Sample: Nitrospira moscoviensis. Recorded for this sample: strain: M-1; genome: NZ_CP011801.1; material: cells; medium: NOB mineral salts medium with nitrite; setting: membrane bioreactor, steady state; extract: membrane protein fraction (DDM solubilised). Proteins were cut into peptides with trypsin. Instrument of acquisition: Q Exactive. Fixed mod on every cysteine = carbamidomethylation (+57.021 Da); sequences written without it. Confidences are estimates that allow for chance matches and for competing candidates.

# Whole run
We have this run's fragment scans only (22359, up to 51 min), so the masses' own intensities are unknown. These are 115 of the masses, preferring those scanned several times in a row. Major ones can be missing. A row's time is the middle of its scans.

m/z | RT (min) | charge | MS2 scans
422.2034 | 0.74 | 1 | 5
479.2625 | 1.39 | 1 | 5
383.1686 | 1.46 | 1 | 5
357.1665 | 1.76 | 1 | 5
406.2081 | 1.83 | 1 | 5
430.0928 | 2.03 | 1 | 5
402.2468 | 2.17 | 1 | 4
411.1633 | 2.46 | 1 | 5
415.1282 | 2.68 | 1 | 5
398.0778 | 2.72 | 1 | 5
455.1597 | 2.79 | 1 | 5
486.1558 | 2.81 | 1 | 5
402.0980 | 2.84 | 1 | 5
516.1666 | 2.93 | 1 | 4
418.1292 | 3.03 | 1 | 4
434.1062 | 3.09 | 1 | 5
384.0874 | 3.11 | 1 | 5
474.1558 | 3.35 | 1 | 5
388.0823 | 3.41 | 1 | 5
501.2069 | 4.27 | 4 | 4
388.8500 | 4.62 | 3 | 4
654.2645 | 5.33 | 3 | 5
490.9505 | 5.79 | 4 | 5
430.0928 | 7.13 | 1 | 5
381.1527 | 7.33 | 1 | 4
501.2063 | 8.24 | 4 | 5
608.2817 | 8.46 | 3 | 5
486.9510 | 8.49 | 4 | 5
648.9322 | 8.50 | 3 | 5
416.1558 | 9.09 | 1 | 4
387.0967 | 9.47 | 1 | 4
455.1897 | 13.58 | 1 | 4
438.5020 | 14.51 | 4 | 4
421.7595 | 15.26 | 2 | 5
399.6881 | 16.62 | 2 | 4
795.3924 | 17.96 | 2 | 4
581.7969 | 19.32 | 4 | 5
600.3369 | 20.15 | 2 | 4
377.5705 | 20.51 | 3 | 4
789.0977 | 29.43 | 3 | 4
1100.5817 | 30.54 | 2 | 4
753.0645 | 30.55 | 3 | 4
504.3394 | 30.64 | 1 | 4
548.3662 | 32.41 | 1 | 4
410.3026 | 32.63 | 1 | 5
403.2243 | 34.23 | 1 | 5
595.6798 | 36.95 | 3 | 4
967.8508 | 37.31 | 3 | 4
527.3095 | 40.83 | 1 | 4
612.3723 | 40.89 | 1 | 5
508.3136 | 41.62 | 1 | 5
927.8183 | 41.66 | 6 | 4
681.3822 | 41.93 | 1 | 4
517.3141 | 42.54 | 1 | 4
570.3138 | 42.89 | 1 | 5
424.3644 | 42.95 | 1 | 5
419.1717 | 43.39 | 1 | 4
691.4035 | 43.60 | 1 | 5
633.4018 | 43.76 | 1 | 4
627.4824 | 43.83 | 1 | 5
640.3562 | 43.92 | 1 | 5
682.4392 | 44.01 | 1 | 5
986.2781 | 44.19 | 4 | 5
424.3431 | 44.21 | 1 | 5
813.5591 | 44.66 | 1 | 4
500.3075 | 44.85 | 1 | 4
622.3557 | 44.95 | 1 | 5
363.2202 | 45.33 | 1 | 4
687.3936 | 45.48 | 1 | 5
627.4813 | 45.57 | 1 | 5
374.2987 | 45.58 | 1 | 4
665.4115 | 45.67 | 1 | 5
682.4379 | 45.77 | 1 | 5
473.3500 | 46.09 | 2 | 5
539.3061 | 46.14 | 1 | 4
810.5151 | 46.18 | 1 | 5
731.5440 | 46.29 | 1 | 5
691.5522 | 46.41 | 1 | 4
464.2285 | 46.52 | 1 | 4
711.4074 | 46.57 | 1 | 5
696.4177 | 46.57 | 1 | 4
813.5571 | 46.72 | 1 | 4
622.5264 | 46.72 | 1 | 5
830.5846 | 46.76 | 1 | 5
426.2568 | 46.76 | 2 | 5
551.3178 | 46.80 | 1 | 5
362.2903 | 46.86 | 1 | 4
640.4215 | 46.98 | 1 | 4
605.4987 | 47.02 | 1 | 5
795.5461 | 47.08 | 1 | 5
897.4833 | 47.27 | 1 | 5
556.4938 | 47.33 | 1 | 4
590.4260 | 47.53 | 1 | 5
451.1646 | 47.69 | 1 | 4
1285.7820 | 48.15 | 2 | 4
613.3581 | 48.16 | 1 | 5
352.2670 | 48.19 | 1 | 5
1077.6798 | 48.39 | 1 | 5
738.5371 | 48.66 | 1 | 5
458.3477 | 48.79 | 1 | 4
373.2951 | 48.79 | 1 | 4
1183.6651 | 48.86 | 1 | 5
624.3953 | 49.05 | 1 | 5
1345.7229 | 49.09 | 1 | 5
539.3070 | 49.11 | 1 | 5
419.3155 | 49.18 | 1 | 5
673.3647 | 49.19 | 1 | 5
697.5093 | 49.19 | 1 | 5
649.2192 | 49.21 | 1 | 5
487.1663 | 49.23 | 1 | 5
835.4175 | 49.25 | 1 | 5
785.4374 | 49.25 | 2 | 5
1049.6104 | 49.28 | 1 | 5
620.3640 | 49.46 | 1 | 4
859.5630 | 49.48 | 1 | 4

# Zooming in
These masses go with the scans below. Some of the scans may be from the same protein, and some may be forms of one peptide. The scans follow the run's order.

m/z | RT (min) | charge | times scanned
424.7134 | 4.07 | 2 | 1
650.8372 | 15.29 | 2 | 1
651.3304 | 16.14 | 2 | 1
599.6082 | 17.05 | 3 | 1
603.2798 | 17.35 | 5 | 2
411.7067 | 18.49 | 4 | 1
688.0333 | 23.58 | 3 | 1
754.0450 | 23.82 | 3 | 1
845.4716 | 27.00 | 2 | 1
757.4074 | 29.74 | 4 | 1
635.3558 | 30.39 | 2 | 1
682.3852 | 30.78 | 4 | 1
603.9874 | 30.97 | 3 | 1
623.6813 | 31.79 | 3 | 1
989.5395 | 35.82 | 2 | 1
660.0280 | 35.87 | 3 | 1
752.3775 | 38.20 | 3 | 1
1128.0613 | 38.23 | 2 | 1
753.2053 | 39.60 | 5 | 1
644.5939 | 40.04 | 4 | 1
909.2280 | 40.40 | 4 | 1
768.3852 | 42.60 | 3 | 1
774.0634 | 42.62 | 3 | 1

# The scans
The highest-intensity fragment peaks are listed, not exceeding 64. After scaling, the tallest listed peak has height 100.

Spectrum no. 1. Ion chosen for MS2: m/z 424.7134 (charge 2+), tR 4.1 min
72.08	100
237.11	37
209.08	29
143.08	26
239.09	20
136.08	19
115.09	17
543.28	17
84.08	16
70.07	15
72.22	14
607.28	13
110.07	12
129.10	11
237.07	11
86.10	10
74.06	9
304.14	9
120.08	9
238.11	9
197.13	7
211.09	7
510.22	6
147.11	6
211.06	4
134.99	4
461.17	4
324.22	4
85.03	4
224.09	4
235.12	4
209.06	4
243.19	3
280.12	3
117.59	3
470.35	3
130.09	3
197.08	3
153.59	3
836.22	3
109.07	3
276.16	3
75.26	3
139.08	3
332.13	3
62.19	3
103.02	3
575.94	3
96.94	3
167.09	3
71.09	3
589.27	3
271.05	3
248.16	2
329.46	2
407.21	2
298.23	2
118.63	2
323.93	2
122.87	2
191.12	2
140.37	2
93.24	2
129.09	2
Sequence: AAVPSM[Oxidation]EK, probability 0.99
From: Glutamate-1-semialdehyde 2,1-aminomutase (hemL, A0A0K2GJ57)
Annotated peaks:
* 70.07 = imm(P)
* 72.08 = imm(V)
* 84.08 = imm(K-NH3)
* 115.09 = a2
* 129.10 = y1-H2O
* 130.09 = y1-NH3
* 143.08 = b2
* 147.11 = y1
* 276.16 = y2
* 304.14 = y5^2
* 332.13 = PSM[Oxidation] internal
* 461.17 = PSM[Oxidation]E internal
* 510.22 = y4
* 543.28 = y5-CH4SO
* 589.27 = y5-H2O
* 607.28 = y5

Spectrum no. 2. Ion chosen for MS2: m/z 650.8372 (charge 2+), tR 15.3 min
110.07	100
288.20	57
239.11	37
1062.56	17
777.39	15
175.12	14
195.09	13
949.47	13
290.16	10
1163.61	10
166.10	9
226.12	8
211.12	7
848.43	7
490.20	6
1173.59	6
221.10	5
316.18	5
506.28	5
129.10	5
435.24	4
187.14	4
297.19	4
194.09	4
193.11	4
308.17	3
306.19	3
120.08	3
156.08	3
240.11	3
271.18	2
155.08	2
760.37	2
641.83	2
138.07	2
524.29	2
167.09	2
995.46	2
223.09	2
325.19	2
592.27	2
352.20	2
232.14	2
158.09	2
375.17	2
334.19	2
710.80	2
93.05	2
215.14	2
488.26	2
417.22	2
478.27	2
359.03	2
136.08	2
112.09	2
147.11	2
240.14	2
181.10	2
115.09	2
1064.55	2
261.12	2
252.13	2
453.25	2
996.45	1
Sequence: HTLTAPYNDIR, probability 0.99
From: Glutamate-1-semialdehyde 2,1-aminomutase (hemL, A0A0K2GJ57)
Annotated peaks:
* 110.07 = imm(H)
* 112.09 = imm(R-NH3)
* 136.08 = imm(Y)
* 158.09 = y1-NH3
* 175.12 = y1
* 187.14 = TL-CO internal
* 211.12 = a2
* 215.14 = TL internal
* 221.10 = b2-H2O
* 239.11 = b2
* 261.12 = PY internal
* 271.18 = y2-NH3
* 288.20 = y2
* 334.19 = b3-H2O
* 352.20 = b3
* 375.17 = PYN internal
* 435.24 = b4-H2O
* 453.25 = b4
* 490.20 = PYND internal
* 506.28 = b5-H2O
* 524.29 = b5
* 641.83 = precursor-H2O^2
* 760.37 = y6-NH3
* 777.39 = y6
* 848.43 = y7
* 949.47 = y8
* 995.46 = b9-H2O
* 996.45 = b9-NH3
* 1062.56 = y9
* 1163.61 = y10

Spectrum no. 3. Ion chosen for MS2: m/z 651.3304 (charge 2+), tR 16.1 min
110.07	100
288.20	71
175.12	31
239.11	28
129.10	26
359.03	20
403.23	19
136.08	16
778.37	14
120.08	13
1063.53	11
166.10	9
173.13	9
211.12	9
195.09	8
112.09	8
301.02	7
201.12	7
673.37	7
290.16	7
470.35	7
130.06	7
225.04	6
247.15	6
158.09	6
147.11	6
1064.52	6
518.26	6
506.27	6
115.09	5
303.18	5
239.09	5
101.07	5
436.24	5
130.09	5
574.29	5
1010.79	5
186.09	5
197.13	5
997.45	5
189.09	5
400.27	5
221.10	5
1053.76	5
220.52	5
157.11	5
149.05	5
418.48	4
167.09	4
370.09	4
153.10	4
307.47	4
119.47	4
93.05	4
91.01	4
Compared with scan 2, this peptide measures about 0.99 Da heavier. The peaks in common include scan 2's b2, y1 and y2. Shifted by that mass: that scan's y6 to 778.37.
Sequence: HTLTAPYN[Deamidated]DIR, probability 0.99
From: Glutamate-1-semialdehyde 2,1-aminomutase (hemL, A0A0K2GJ57)
Annotated peaks:
* 110.07 = imm(H)
* 112.09 = imm(R-NH3)
* 136.08 = imm(Y)
* 157.11 = y1-H2O
* 158.09 = y1-NH3
* 175.12 = y1
* 211.12 = a2
* 221.10 = b2-H2O
* 239.11 = b2
* 288.20 = y2
* 403.23 = y3
* 506.27 = b5-H2O
* 518.26 = y4
* 574.29 = y10-NH3^2
* 778.37 = y6

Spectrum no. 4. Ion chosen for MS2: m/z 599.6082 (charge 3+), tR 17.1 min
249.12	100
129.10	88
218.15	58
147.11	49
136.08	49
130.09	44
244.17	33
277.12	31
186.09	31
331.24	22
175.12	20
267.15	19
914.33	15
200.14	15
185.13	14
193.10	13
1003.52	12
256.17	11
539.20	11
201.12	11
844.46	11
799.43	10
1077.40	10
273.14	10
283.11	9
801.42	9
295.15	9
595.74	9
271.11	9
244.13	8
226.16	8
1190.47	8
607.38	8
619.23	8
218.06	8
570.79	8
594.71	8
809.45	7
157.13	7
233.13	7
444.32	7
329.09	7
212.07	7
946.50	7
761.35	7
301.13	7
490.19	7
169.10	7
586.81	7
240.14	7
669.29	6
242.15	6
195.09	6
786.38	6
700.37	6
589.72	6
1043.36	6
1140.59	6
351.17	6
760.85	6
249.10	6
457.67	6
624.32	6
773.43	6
Sequence: FEGCYHGHSDYLLAK, probability 0.99
From: Glutamate-1-semialdehyde 2,1-aminomutase (hemL, A0A0K2GJ57)
Annotated peaks:
* 129.10 = y1-H2O
* 130.09 = y1-NH3
* 136.08 = imm(Y)
* 147.11 = y1
* 157.13 = LA-CO internal
* 185.13 = LA internal
* 195.09 = HG internal
* 200.14 = y2-H2O
* 201.12 = y2-NH3
* 218.06 = GC internal
* 218.15 = y2
* 249.12 = a2
* 273.14 = YH-CO internal
* 277.12 = b2
* 301.13 = YH internal
* 331.24 = y3
* 444.32 = y4
* 570.79 = y10^2
* 607.38 = y5
* 760.85 = y13^2
* 761.35 = y13^2 13C
* 809.45 = y7
* 946.50 = y8
* 1003.52 = y9
* 1140.59 = y10

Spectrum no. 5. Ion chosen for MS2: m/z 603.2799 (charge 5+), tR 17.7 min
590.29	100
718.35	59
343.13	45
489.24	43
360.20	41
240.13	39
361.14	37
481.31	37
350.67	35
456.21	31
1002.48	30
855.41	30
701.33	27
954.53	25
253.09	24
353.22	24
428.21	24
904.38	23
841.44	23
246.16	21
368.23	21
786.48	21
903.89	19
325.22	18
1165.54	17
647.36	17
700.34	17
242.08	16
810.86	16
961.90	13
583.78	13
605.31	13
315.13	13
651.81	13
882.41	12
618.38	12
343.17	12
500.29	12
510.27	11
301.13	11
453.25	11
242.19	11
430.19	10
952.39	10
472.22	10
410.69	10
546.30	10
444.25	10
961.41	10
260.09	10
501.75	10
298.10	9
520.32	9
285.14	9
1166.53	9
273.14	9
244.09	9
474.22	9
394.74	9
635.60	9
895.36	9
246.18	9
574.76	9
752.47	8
Sequence: unidentified

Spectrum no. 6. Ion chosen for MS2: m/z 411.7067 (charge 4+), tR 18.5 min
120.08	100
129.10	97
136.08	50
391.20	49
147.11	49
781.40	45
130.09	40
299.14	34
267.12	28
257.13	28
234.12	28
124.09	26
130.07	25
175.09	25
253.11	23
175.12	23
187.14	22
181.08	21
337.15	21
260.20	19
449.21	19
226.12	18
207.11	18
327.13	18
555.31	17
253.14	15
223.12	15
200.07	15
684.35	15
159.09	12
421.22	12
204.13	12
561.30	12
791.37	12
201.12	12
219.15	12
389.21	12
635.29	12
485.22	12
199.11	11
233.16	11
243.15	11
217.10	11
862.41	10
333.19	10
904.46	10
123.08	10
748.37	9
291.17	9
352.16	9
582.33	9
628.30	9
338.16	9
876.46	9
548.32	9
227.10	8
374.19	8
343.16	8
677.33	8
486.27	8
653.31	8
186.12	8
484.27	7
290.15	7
Sequence: not identified

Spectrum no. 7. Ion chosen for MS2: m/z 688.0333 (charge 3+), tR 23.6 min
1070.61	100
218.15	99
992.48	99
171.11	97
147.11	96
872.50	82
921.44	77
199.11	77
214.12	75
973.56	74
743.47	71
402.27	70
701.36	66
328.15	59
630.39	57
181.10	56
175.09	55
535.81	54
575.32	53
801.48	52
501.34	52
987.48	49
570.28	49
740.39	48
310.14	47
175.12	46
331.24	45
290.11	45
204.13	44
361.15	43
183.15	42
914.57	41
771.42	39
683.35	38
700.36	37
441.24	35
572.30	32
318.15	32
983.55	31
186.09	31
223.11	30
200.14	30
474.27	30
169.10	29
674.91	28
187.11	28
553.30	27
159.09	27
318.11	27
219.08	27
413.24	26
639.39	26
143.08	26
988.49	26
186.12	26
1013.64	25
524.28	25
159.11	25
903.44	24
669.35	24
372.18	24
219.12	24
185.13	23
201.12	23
Sequence: KAAGQGTSYGAPTELEVALAK, probability 0.99
From: Glutamate-1-semialdehyde 2,1-aminomutase (hemL, A0A0K2GJ57)
Annotated peaks:
* 147.11 = y1
* 200.14 = b2
* 201.12 = y2-NH3
* 218.15 = y2
* 310.14 = PTE-H2O internal
* 328.15 = PTE internal
* 331.24 = y3
* 402.27 = y4
* 413.24 = LEVA internal
* 441.24 = PTEL internal
* 501.34 = y5
* 535.81 = y10^2
* 570.28 = PTELE internal
* 630.39 = y6
* 669.35 = PTELEV internal
* 683.35 = b8-H2O
* 701.36 = b8
* 743.47 = y7
* 872.50 = y8
* 903.44 = b10-H2O
* 921.44 = b10
* 973.56 = y9
* 992.48 = b11
* 1070.61 = y10
Probable second peptide in the scan: AAAM[Oxidation]VLIITGNVGK (2+, m/z 687.40): b2 143.08, y2 204.13, b3 214.12, b4 361.15, y5 474.27, y6 575.32, y8 801.48, y9 914.57, y10 1013.64

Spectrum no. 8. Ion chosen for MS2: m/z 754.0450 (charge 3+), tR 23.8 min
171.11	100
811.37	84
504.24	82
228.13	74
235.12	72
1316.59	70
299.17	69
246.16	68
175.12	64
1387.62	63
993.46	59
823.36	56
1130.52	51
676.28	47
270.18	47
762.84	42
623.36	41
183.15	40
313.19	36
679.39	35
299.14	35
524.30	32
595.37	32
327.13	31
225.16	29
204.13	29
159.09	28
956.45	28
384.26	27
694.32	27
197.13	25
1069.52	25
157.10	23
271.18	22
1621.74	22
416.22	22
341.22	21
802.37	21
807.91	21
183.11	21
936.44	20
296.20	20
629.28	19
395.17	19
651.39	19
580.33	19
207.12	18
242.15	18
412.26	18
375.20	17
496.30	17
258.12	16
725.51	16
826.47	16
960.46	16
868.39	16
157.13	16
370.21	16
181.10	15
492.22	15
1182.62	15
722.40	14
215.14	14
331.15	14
Sequence: IGVAALNPHAGEHGLFGDEEAR, probability 0.99
From: 4-hydroxythreonine-4-phosphate dehydrogenase (pdxA, A0A0K2G7I5)
Annotated peaks:
* 157.10 = GV internal
* 171.11 = b2
* 175.12 = y1
* 207.12 = PH-CO internal
* 228.13 = LN internal
* 235.12 = PH internal
* 242.15 = VAA internal
* 246.16 = y2
* 270.18 = b3
* 299.17 = ALN internal
* 341.22 = b4
* 370.21 = AALN internal
* 375.20 = y3
* 384.26 = a5
* 395.17 = HAGE internal
* 412.26 = b5
* 492.22 = PHAGE internal
* 504.24 = y4
* 629.28 = PHAGEH internal
* 694.32 = y13^2
* 762.84 = y14^2
* 802.37 = y15-H2O^2
* 811.37 = y15^2
* 823.36 = y7
* 868.39 = y16^2
* 936.44 = y8
* 960.46 = y18^2
* 993.46 = y9
* 1130.52 = y10
* 1316.59 = y12
* 1387.62 = y13
* 1621.74 = y15

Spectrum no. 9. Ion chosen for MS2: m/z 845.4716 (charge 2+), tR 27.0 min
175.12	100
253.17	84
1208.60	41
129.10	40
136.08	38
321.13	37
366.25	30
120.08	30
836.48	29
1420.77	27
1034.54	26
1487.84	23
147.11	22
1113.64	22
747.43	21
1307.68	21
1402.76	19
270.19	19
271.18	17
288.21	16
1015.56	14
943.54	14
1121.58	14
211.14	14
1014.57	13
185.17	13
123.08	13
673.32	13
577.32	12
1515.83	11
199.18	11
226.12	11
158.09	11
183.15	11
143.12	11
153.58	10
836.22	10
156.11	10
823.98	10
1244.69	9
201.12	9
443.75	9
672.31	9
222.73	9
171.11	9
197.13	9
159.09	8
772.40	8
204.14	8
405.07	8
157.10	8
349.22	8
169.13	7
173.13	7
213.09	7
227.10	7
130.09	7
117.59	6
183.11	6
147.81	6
Sequence: IRLVSSGTEAVMSAIR, probability 0.99
From: Glutamate-1-semialdehyde 2,1-aminomutase (hemL, A0A0K2GJ57)
Annotated peaks:
* 143.12 = AV-CO internal
* 158.09 = y1-NH3
* 171.11 = AV internal
* 175.12 = y1
* 253.17 = b2-NH3
* 270.19 = b2
* 271.18 = y2-NH3
* 288.21 = y2
* 366.25 = b3-NH3
* 577.32 = y5
* 747.43 = y7
* 836.48 = precursor-H2O^2
* 943.54 = b9
* 1014.57 = b10
* 1034.54 = y10
* 1113.64 = b11
* 1121.58 = y11
* 1208.60 = y12
* 1244.69 = b12
* 1307.68 = y13
* 1402.76 = b14
* 1420.77 = y14
* 1487.84 = a15
* 1515.83 = b15

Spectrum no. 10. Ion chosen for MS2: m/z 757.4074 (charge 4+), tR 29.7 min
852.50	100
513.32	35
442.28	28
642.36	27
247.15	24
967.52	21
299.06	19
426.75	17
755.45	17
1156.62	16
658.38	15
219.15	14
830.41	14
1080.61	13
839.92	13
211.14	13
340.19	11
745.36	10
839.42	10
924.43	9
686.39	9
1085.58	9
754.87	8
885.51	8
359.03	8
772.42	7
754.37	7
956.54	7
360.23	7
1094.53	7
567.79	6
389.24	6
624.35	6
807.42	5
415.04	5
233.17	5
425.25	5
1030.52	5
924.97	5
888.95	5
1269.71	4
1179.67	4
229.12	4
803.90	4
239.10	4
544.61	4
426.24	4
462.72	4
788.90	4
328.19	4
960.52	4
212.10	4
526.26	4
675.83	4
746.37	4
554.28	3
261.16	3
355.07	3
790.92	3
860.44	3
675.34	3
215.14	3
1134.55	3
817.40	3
Sequence: AVPVKDHEAM[Oxidation]PLSQGTVAVLDPLEAPLGR, probability 0.90
From: 4-hydroxythreonine-4-phosphate dehydrogenase (pdxA, A0A0K2G7I5)
Annotated peaks:
* 211.14 = PL internal
* 229.12 = LD internal
* 340.19 = PLE internal
* 425.25 = y4-NH3
* 426.24 = PLSQ internal
* 426.75 = y8^2
* 442.28 = y4
* 513.32 = y5
* 526.26 = b15^3
* 624.35 = y6-H2O
* 642.36 = y6
* 755.45 = y7
* 788.90 = b15^2
* 830.41 = b16-H2O^2
* 839.42 = b16^2
* 839.92 = b16^2 13C
* 852.50 = y8
* 888.95 = b17^2
* 967.52 = y9
* 1080.61 = y10
* 1094.53 = b10
* 1179.67 = y11

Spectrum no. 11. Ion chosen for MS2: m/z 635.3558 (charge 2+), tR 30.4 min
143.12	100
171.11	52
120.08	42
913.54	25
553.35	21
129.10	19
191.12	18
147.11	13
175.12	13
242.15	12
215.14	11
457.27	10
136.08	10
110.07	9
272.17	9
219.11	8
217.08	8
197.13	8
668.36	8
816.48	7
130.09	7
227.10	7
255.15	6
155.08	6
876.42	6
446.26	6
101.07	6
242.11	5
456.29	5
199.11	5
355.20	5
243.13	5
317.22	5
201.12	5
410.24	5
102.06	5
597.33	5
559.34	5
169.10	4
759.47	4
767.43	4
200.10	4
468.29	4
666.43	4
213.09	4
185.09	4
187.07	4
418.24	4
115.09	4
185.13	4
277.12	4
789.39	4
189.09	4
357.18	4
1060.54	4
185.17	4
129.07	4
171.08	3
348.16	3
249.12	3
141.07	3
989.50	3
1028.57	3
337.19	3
Sequence: GIADPGSLLEAVK, probability 0.99
From: 4-hydroxythreonine-4-phosphate dehydrogenase (pdxA, A0A0K2G7I5)
Annotated peaks:
* 102.06 = imm(E)
* 129.10 = y1-H2O
* 130.09 = y1-NH3
* 143.12 = a2
* 147.11 = y1
* 155.08 = PG internal
* 171.11 = b2
* 185.09 = DP-CO internal
* 185.13 = IA internal
* 187.07 = AD internal
* 201.12 = SL internal
* 213.09 = DP internal
* 215.14 = LE-CO internal
* 242.11 = PGS internal
* 242.15 = b3
* 243.13 = LE internal
* 317.22 = y3
* 355.20 = PGSL internal
* 357.18 = b4
* 446.26 = y4
* 457.27 = y9^2
* 468.29 = PGSLL internal
* 559.34 = y5
* 597.33 = PGSLLE internal
* 759.47 = y7
* 816.48 = y8
* 913.54 = y9
* 1028.57 = y10

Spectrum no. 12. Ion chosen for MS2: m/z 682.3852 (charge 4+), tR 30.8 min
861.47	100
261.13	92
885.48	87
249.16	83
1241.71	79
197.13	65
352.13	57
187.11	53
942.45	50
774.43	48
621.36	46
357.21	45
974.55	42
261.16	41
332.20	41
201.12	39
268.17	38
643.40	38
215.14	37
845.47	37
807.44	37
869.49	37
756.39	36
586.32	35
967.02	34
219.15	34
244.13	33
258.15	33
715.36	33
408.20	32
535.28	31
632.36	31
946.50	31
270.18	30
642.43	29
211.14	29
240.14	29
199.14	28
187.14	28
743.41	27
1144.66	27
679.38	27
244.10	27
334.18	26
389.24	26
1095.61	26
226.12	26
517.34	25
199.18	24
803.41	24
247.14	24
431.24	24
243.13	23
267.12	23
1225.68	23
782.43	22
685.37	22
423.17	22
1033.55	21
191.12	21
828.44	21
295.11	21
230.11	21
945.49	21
Sequence: IM[Oxidation]FVTTHVAIKDLPGLLTQDKIEK, probability 0.90
From: 4-hydroxythreonine-4-phosphate dehydrogenase (pdxA, A0A0K2G7I5)
Annotated peaks:
* 197.13 = b2-CH4SO
* 258.15 = y2-H2O
* 261.13 = b2
* 268.17 = LPG internal
* 357.21 = IKD internal
* 389.24 = y3
* 408.20 = b3
* 431.24 = y7^2
* 517.34 = y4
* 621.36 = y11^2
* 632.36 = y5
* 743.41 = b13^2
* 861.47 = y7
* 945.49 = b8
* 974.55 = y8
* 1144.66 = y10
* 1241.71 = y11

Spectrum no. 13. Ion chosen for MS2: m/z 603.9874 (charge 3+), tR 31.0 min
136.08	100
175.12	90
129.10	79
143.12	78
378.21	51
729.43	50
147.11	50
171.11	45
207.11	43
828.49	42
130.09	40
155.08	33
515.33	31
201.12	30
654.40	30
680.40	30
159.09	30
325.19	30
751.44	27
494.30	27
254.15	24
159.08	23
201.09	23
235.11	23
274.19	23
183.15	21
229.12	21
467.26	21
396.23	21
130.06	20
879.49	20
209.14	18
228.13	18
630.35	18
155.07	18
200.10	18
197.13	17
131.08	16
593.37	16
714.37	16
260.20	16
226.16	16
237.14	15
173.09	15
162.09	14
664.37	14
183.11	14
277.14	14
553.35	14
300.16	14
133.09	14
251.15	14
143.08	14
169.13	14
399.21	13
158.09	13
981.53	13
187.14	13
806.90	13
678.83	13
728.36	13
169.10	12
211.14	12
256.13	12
Sequence: FSPGVAAAETGAASVSFIK, probability 0.90
From: 4-hydroxythreonine-4-phosphate dehydrogenase (pdxA, A0A0K2G7I5)
Annotated peaks:
* 129.10 = y1-H2O
* 130.09 = y1-NH3
* 147.11 = y1
* 207.11 = a2
* 235.11 = b2
* 260.20 = y2
* 494.30 = y4
* 593.37 = y5
* 680.40 = y6
* 751.44 = y7
* 879.49 = y9

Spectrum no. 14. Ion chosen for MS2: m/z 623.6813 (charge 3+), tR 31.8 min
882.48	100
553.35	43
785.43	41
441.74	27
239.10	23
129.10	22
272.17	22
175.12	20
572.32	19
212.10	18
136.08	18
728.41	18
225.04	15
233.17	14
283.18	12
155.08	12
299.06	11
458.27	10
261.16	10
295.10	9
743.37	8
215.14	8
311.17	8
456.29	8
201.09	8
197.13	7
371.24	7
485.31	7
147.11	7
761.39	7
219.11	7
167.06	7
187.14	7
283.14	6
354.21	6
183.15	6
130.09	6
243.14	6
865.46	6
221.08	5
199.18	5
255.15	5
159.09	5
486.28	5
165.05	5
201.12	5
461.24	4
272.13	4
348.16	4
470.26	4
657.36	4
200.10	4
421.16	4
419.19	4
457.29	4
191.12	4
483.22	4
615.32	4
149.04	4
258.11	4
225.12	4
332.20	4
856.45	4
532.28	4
Sequence: LFAEAQTLIPGGVNSPVR, probability 0.98
From: Glutamate-1-semialdehyde 2,1-aminomutase (hemL, A0A0K2GJ57)
Annotated peaks:
* 155.08 = PG internal
* 175.12 = y1
* 187.14 = TL-CO internal
* 191.12 = FA-CO internal
* 197.13 = PV internal
* 200.10 = AQ internal
* 201.09 = AE internal
* 212.10 = PGG internal
* 215.14 = TL internal
* 219.11 = FA internal
* 233.17 = a2
* 261.16 = b2
* 272.13 = AEA internal
* 311.17 = PGGV internal
* 332.20 = b3
* 348.16 = FAE internal
* 354.21 = y3-NH3
* 371.24 = y3
* 419.19 = FAEA internal
* 441.74 = y9^2
* 458.27 = y4
* 461.24 = b4
* 532.28 = b5
* 572.32 = y5
* 728.41 = y7
* 743.37 = b7-H2O
* 761.39 = b7
* 785.43 = y8
* 856.45 = b8-H2O
* 865.46 = y9-NH3
* 882.48 = y9

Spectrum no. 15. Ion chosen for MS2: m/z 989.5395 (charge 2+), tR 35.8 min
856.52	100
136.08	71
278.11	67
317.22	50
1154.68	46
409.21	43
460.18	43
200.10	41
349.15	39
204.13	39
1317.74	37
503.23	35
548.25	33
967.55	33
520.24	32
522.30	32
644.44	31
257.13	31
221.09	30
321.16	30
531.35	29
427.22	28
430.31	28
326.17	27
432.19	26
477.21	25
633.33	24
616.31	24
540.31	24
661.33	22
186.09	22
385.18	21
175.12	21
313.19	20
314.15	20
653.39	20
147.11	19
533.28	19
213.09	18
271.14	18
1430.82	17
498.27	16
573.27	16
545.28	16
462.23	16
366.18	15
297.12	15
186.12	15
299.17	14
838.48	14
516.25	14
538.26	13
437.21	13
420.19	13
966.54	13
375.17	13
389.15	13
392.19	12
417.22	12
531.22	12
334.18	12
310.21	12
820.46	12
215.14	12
Sequence: YGGAQALYGIQPDLTILGK, probability 0.99
From: Glutamate-1-semialdehyde 2,1-aminomutase (hemL, A0A0K2GJ57)
Annotated peaks:
* 136.08 = imm(Y)
* 147.11 = y1
* 186.09 = GGA internal
* 186.12 = y2-H2O
* 200.10 = AQ internal
* 204.13 = y2
* 213.09 = PD internal
* 215.14 = LT internal
* 221.09 = b2
* 257.13 = GAQ internal
* 271.14 = AQA internal
* 278.11 = b3
* 299.17 = GIQ internal
* 313.19 = QAL internal
* 314.15 = GGAQ internal
* 317.22 = y3
* 321.16 = a4
* 326.17 = PDL internal
* 334.18 = LYG internal
* 349.15 = b4
* 427.22 = PDLT internal
* 430.31 = y4
* 460.18 = b5-NH3
* 462.23 = YGIQ internal
* 477.21 = b5
* 531.22 = b6-NH3
* 531.35 = y5
* 540.31 = PDLTI internal
* 548.25 = b6
* 644.44 = y6
* 653.39 = PDLTIL internal
* 661.33 = b7
* 856.52 = y8
* 967.55 = y9-NH3
* 1154.68 = y11
* 1317.74 = y12
* 1430.82 = y13

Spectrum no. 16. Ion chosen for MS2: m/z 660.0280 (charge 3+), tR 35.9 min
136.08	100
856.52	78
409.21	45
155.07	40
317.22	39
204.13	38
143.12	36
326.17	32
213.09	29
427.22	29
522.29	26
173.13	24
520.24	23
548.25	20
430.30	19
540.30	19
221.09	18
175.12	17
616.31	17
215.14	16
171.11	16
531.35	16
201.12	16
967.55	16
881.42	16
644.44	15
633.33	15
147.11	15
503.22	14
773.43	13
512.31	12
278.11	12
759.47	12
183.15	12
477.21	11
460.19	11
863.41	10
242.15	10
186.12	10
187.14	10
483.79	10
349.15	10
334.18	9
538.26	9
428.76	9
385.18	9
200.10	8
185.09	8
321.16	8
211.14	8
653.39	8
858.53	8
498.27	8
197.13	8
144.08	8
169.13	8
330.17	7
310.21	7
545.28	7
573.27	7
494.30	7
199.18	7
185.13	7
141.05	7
Same neutral mass as scan 15, at another charge and at about the same time. The peaks in common include that scan's b6, y1, y2, y3, y4, y5, y6 and y8.
Sequence: YGGAQALYGIQPDLTILGK, probability 0.99
From: Glutamate-1-semialdehyde 2,1-aminomutase (hemL, A0A0K2GJ57)
Annotated peaks:
* 136.08 = imm(Y)
* 143.12 = GI-CO internal
* 147.11 = y1
* 171.11 = GI internal
* 185.09 = PD-CO internal
* 185.13 = AL internal
* 186.12 = y2-H2O
* 187.14 = LT-CO internal
* 197.13 = LT-H2O internal
* 200.10 = AQ internal
* 204.13 = y2
* 213.09 = PD internal
* 215.14 = LT internal
* 221.09 = b2
* 242.15 = IQ internal
* 278.11 = b3
* 317.22 = y3
* 321.16 = a4
* 326.17 = PDL internal
* 330.17 = DLT internal
* 334.18 = LYG internal
* 349.15 = b4
* 427.22 = PDLT internal
* 428.76 = y8^2
* 430.30 = y4
* 460.19 = b5-NH3
* 477.21 = b5
* 483.79 = y9-H2O^2
* 531.35 = y5
* 540.30 = PDLTI internal
* 548.25 = b6
* 644.44 = y6
* 653.39 = PDLTIL internal
* 759.47 = y7
* 856.52 = y8
* 863.41 = b9-H2O
* 881.42 = b9
* 967.55 = y9-NH3

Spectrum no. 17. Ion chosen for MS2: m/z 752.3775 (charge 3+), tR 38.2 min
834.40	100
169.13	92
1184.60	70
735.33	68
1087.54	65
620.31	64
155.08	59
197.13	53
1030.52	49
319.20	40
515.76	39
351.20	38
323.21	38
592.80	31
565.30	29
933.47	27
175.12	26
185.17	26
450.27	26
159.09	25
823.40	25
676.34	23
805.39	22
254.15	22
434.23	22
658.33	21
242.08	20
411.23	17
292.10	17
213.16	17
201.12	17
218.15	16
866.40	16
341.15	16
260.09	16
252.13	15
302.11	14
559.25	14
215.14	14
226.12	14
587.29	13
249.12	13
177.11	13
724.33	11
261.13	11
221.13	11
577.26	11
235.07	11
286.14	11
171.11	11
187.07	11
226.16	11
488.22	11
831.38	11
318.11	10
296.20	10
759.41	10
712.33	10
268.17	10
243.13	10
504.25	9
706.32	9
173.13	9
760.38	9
Sequence: VGSM[Oxidation]LTAFFTPGPVVDWDTAK, probability 0.99
From: Glutamate-1-semialdehyde 2,1-aminomutase (hemL, A0A0K2GJ57)
Annotated peaks:
* 155.08 = PG internal
* 159.09 = imm(W)
* 169.13 = PV-CO internal
* 197.13 = PV internal
* 201.12 = y2-NH3
* 215.14 = LT internal
* 218.15 = y2
* 221.13 = FT-CO internal
* 226.12 = b3-H2O
* 235.07 = SM[Oxidation] internal
* 249.12 = FT internal
* 252.13 = PGP internal
* 254.15 = GPV internal
* 261.13 = M[Oxidation]L internal
* 292.10 = GSM[Oxidation] internal
* 296.20 = PVV internal
* 302.11 = DW internal
* 319.20 = y3
* 351.20 = PGPV internal
* 411.23 = PVVD internal
* 434.23 = y4
* 450.27 = PGPVV internal
* 504.25 = b5
* 515.76 = y9^2
* 565.30 = PGPVVD internal
* 587.29 = b6-H2O
* 592.80 = y11^2
* 620.31 = y5
* 658.33 = b7-H2O
* 676.34 = b7
* 712.33 = PVVDWD internal
* 735.33 = y6
* 759.41 = b8-CH4SO
* 805.39 = b8-H2O
* 823.40 = b8
* 834.40 = y7
* 933.47 = y8
* 1030.52 = y9
* 1087.54 = y10
* 1184.60 = y11

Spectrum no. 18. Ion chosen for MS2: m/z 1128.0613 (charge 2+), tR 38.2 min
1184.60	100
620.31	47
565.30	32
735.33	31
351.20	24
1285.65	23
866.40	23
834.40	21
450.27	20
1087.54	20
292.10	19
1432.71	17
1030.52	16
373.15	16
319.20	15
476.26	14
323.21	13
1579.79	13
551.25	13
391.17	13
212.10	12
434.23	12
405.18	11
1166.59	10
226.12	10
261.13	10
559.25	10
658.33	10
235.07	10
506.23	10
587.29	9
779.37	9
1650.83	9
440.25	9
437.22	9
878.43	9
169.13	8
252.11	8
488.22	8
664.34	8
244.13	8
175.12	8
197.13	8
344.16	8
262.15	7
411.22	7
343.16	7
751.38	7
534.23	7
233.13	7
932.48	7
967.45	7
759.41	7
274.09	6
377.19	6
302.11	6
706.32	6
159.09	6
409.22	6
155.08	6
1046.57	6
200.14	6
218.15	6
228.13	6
The same neutral mass as scan 17, at another charge and at about the same time. Recurring here: that scan's y3, y4, y5, y6, y7, y9, y10 and y11.
Sequence: VGSM[Oxidation]LTAFFTPGPVVDWDTAK, probability 0.99
From: Glutamate-1-semialdehyde 2,1-aminomutase (hemL, A0A0K2GJ57)
Annotated peaks:
* 155.08 = PG internal
* 159.09 = imm(W)
* 169.13 = PV-CO internal
* 197.13 = PV internal
* 200.14 = y2-H2O
* 218.15 = y2
* 226.12 = b3-H2O
* 233.13 = M[Oxidation]L-CO internal
* 235.07 = SM[Oxidation] internal
* 244.13 = b3
* 261.13 = M[Oxidation]L internal
* 274.09 = GSM[Oxidation]-H2O internal
* 292.10 = GSM[Oxidation] internal
* 302.11 = DW internal
* 319.20 = y3
* 351.20 = PGPV internal
* 373.15 = b4-H2O
* 391.17 = b4
* 405.18 = GSM[Oxidation]L internal
* 411.22 = PVVD internal
* 434.23 = y4
* 440.25 = b5-CH4SO
* 450.27 = PGPVV internal
* 565.30 = PGPVVD internal
* 587.29 = b6-H2O
* 620.31 = y5
* 658.33 = b7-H2O
* 735.33 = y6
* 834.40 = y7
* 1030.52 = y9
* 1087.54 = y10
* 1166.59 = y11-H2O
* 1184.60 = y11
* 1285.65 = y12
* 1432.71 = y13
* 1579.79 = y14
* 1650.83 = y15

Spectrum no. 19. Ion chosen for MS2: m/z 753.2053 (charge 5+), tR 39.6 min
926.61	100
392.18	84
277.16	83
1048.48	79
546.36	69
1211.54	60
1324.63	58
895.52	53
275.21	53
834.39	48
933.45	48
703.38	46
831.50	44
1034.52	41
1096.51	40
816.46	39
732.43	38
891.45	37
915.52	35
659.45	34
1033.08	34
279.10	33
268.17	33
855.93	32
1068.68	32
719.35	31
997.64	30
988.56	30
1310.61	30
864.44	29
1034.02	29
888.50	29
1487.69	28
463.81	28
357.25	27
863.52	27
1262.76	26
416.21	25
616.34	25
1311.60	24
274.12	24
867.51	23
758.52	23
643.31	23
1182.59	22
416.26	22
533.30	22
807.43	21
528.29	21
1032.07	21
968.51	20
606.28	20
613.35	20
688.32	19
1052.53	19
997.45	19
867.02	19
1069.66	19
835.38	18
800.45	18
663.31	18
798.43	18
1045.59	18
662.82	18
Sequence: LYDVDGNRYLDYVLSWGPM[Oxidation]ILGHAAPAVISAIKK, probability 0.99
From: Glutamate-1-semialdehyde 2,1-aminomutase (hemL, A0A0K2GJ57)
Annotated peaks:
* 268.17 = PAV internal
* 274.12 = SW internal
* 275.21 = y2
* 277.16 = b2
* 279.10 = YD internal
* 392.18 = b3
* 463.81 = y9^2
* 528.29 = PM[Oxidation]ILG internal
* 546.36 = y5
* 606.28 = b5
* 659.45 = y6
* 662.82 = b11^2
* 663.31 = b6
* 758.52 = y7
* 863.52 = y18-CH4SO^2
* 867.02 = y17^2
* 867.51 = y17^2 13C
* 895.52 = y18^2
* 926.61 = y9
* 933.45 = b8
* 988.56 = y19^2
* 997.64 = y10
* 1032.07 = y20^2
* 1068.68 = y11
* 1096.51 = b9
* 1262.76 = y13
* 1324.63 = b11
* 1487.69 = b12

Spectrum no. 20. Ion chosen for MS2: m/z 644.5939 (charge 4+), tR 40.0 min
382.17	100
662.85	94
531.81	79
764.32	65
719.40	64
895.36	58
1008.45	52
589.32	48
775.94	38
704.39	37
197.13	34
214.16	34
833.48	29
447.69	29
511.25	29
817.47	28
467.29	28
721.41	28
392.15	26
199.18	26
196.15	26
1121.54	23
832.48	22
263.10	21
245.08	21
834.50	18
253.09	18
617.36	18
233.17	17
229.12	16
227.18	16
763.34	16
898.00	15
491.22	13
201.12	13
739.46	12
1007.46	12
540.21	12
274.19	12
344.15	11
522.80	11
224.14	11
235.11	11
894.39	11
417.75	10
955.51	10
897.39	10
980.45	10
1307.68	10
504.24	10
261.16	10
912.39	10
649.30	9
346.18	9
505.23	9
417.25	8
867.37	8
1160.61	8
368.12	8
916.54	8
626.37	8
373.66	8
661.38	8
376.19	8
Sequence: QLTADHDMLLIFDEVISGFRVR, probability 0.99
From: Glutamate-1-semialdehyde 2,1-aminomutase (hemL, A0A0K2GJ57)
Annotated peaks:
* 199.18 = LL-CO internal
* 201.12 = IS internal
* 214.16 = a2
* 224.14 = b2-H2O
* 227.18 = LL internal
* 229.12 = EV internal
* 233.17 = IF-CO internal
* 235.11 = FD-CO internal
* 245.08 = DE internal
* 253.09 = DH internal
* 261.16 = IF internal
* 263.10 = FD internal
* 274.19 = y2
* 344.15 = DEV internal
* 368.12 = DHD internal
* 376.19 = IFD internal
* 382.17 = b7-H2O^2
* 392.15 = FDE internal
* 417.75 = y7^2
* 447.69 = b8-H2O^2
* 467.29 = y8^2
* 504.24 = b9-H2O^2
* 505.23 = IFDE internal
* 511.25 = b5-H2O
* 522.80 = y9-H2O^2
* 531.81 = y9^2
* 589.32 = y10^2
* 617.36 = y5-NH3
* 649.30 = b6-NH3
* 662.85 = y11^2
* 704.39 = y6-NH3
* 719.40 = y12^2
* 721.41 = y6
* 763.34 = b7-H2O
* 764.32 = b7-NH3
* 775.94 = y13^2
* 817.47 = y7-NH3
* 832.48 = y14^2
* 834.50 = y7
* 894.39 = b8-H2O
* 895.36 = b8-NH3
* 898.00 = y15^2
* 912.39 = b8
* 916.54 = y8-NH3
* 955.51 = y16^2
* 1007.46 = b9-H2O
* 1008.45 = b9-NH3
* 1121.54 = b10-NH3
* 1160.61 = y10-NH3
* 1307.68 = y11-NH3

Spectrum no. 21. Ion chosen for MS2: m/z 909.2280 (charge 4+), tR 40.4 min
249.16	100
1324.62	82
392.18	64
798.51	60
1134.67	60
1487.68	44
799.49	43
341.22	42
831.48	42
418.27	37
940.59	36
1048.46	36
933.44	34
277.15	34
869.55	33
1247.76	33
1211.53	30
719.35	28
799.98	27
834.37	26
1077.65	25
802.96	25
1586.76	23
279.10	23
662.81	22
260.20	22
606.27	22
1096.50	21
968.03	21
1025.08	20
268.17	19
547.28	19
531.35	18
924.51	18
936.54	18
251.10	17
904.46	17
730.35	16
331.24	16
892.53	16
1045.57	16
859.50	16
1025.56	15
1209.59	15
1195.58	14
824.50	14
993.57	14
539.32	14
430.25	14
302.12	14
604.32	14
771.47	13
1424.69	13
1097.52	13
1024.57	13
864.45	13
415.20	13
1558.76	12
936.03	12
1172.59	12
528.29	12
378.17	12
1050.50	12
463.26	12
Against scan 19, this peptide measures about 128.11 Da lighter. The peaks in common include scan 19's b2, b3, b5, b8, b9, b11, b11^2 and b12. Moved by the same mass: that scan's y5 to 418.27 (y4 here), y6 to 531.35 (y5 here), y9 to 798.51 (y8 here), y10 to 869.55 (y9 here), y11 to 940.59 (y10 here).
Sequence: LYDVDGNRYLDYVLSWGPM[Oxidation]ILGHAAPAVISAIK, probability 0.99
From: Glutamate-1-semialdehyde 2,1-aminomutase (hemL, A0A0K2GJ57)
Annotated peaks:
* 249.16 = a2
* 251.10 = YD-CO internal
* 260.20 = y2
* 268.17 = PAV internal
* 277.15 = b2
* 279.10 = YD internal
* 302.12 = GPM[Oxidation] internal
* 331.24 = y3
* 378.17 = YDV internal
* 392.18 = b3
* 415.20 = GPM[Oxidation]I internal
* 418.27 = y4
* 463.26 = YVLS internal
* 531.35 = y5
* 539.32 = y11^2
* 606.27 = b5
* 662.81 = b11^2
* 798.51 = y8
* 802.96 = y16^2
* 831.48 = y17^2
* 869.55 = y9
* 924.51 = y18^2
* 933.44 = b8
* 936.03 = y19-CH4SO^2
* 936.54 = y19-CH4SO^2 13C
* 940.59 = y10
* 968.03 = y19^2
* 1024.57 = y20^2
* 1077.65 = y11
* 1096.50 = b9
* 1134.67 = y12
* 1209.59 = b10
* 1247.76 = y13
* 1324.62 = b11
* 1487.68 = b12
* 1558.76 = a13
* 1586.76 = b13

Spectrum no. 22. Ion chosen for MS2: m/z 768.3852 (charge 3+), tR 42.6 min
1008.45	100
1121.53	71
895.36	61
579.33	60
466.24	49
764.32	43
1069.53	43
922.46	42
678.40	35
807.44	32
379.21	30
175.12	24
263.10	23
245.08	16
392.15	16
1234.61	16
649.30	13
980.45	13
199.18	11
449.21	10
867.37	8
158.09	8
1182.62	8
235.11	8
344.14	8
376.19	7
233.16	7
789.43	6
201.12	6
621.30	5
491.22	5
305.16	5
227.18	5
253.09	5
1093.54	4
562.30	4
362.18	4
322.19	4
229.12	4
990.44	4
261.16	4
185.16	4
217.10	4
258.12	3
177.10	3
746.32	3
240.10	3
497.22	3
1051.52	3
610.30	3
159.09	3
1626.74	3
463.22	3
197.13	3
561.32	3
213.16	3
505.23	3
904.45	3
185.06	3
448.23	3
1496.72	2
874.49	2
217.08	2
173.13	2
Sequence: [Gln->pyro-Glu]-QLTADHDMLLIFDEVISGFR, probability 0.99
From: Glutamate-1-semialdehyde 2,1-aminomutase (hemL, A0A0K2GJ57)
Annotated peaks:
* 158.09 = y1-NH3
* 173.13 = IS-CO internal
* 175.12 = y1
* 185.16 = VI-CO internal
* 197.13 = a2
* 199.18 = LL-CO internal
* 201.12 = IS internal
* 213.16 = VI internal
* 217.08 = DE-CO internal
* 227.18 = LL internal
* 229.12 = EV internal
* 233.16 = IF-CO internal
* 235.11 = FD-CO internal
* 245.08 = DE internal
* 253.09 = DH internal
* 261.16 = IF internal
* 263.10 = FD internal
* 305.16 = y2-NH3
* 322.19 = y2
* 344.14 = DEV internal
* 362.18 = y3-NH3
* 376.19 = IFD internal
* 379.21 = y3
* 392.15 = FDE internal
* 448.23 = y4-H2O
* 449.21 = y4-NH3
* 466.24 = y4
* 491.22 = FDEV internal
* 497.22 = HDML internal
* 505.23 = IFDE internal
* 561.32 = y5-H2O
* 562.30 = y5-NH3
* 579.33 = y5
* 621.30 = a6
* 649.30 = b6
* 678.40 = y6
* 746.32 = b7-H2O
* 764.32 = b7
* 789.43 = y7-H2O
* 807.44 = y7
* 867.37 = a8
* 895.36 = b8
* 904.45 = y8-H2O
* 922.46 = y8
* 980.45 = a9
* 990.44 = b9-H2O
* 1008.45 = b9
* 1051.52 = y9-H2O
* 1069.53 = y9
* 1093.54 = a10
* 1121.53 = b10
* 1182.62 = y10
* 1234.61 = b11
* 1496.72 = b13

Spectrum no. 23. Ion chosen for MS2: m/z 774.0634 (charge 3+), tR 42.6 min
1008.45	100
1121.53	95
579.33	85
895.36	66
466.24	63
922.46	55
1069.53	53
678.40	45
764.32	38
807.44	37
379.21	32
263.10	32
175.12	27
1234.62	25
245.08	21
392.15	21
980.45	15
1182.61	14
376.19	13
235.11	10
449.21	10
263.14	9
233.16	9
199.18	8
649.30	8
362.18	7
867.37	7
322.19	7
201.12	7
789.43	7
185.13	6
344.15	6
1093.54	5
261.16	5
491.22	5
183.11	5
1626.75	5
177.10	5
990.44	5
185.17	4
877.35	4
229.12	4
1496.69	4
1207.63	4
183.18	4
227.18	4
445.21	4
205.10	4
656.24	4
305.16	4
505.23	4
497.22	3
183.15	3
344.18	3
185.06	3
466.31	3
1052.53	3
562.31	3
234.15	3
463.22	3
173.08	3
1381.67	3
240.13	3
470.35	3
Compared with scan 22, this peptide measures about 17.03 Da heavier. Shared peaks include that scan's y3, y4, y5, y6, y7, y8, y9 and y10.
Sequence: QLTADHDMLLIFDEVISGFR, probability 0.99
From: Glutamate-1-semialdehyde 2,1-aminomutase (hemL, A0A0K2GJ57)
Annotated peaks:
* 175.12 = y1
* 177.10 = GF-CO internal
* 183.11 = IS-H2O internal
* 199.18 = LL-CO internal
* 201.12 = IS internal
* 205.10 = GF internal
* 227.18 = LL internal
* 229.12 = EV internal
* 233.16 = IF-CO internal
* 235.11 = FD-CO internal
* 245.08 = DE internal
* 261.16 = IF internal
* 263.10 = FD internal
* 305.16 = y2-NH3
* 322.19 = y2
* 344.15 = DEV internal
* 362.18 = y3-NH3
* 376.19 = IFD internal
* 379.21 = y3
* 392.15 = FDE internal
* 449.21 = y4-NH3
* 466.24 = y4
* 491.22 = FDEV internal
* 497.22 = HDML internal
* 505.23 = IFDE internal
* 579.33 = y5
* 649.30 = b6-NH3
* 678.40 = y6
* 764.32 = b7-NH3
* 789.43 = y7-H2O
* 807.44 = y7
* 895.36 = b8-NH3
* 922.46 = y8
* 1008.45 = b9-NH3
* 1069.53 = y9
* 1121.53 = b10-NH3
* 1182.61 = y10
* 1234.62 = b11-NH3
* 1381.67 = b12-NH3

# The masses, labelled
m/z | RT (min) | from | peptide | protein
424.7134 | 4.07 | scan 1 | AAVPSM[Oxidation]EK | hemL
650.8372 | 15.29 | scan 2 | HTLTAPYNDIR | hemL
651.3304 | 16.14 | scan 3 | HTLTAPYN[Deamidated]DIR | hemL
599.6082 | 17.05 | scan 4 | FEGCYHGHSDYLLAK | hemL
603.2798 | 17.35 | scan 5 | no label | -
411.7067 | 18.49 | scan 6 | no label | -
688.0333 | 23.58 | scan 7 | KAAGQGTSYGAPTELEVALAK | hemL
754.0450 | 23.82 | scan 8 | IGVAALNPHAGEHGLFGDEEAR | pdxA
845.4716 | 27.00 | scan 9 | IRLVSSGTEAVMSAIR | hemL
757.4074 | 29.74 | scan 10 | AVPVKDHEAM[Oxidation]PLSQGTVAVLDPLEAPLGR | pdxA
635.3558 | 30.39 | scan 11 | GIADPGSLLEAVK | pdxA
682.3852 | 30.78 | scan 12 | IM[Oxidation]FVTTHVAIKDLPGLLTQDKIEK | pdxA
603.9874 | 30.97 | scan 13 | FSPGVAAAETGAASVSFIK | pdxA
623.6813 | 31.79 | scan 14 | LFAEAQTLIPGGVNSPVR | hemL
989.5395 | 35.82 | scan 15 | YGGAQALYGIQPDLTILGK | hemL
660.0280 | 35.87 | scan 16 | YGGAQALYGIQPDLTILGK | hemL
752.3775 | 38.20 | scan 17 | VGSM[Oxidation]LTAFFTPGPVVDWDTAK | hemL
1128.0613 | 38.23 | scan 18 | VGSM[Oxidation]LTAFFTPGPVVDWDTAK | hemL
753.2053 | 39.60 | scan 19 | LYDVDGNRYLDYVLSWGPM[Oxidation]ILGHAAPAVISAIKK | hemL
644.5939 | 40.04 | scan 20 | QLTADHDMLLIFDEVISGFRVR | hemL
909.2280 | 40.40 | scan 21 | LYDVDGNRYLDYVLSWGPM[Oxidation]ILGHAAPAVISAIK | hemL
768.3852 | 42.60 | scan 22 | [Gln->pyro-Glu]-QLTADHDMLLIFDEVISGFR | hemL
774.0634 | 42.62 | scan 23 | QLTADHDMLLIFDEVISGFR | hemL

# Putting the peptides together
- Scans 1, 2, 3, 4, 7, 9, 14, 15, 16, 17, 18, 19, 20, 21, 22 and 23: 12 peptides of Glutamate-1-semialdehyde 2,1-aminomutase (hemL, A0A0K2GJ57). These scans cover residues 9-26, 46-99, 103-126, 140-154, 177-187, 227-267 and 353-373 of its 427 residues.
- Scans 8, 10, 11, 12 and 13: 5 peptides of 4-hydroxythreonine-4-phosphate dehydrogenase (pdxA, A0A0K2G7I5). These scans cover residues 71-118, 176-199, 219-240 and 323-335 of its 350 residues.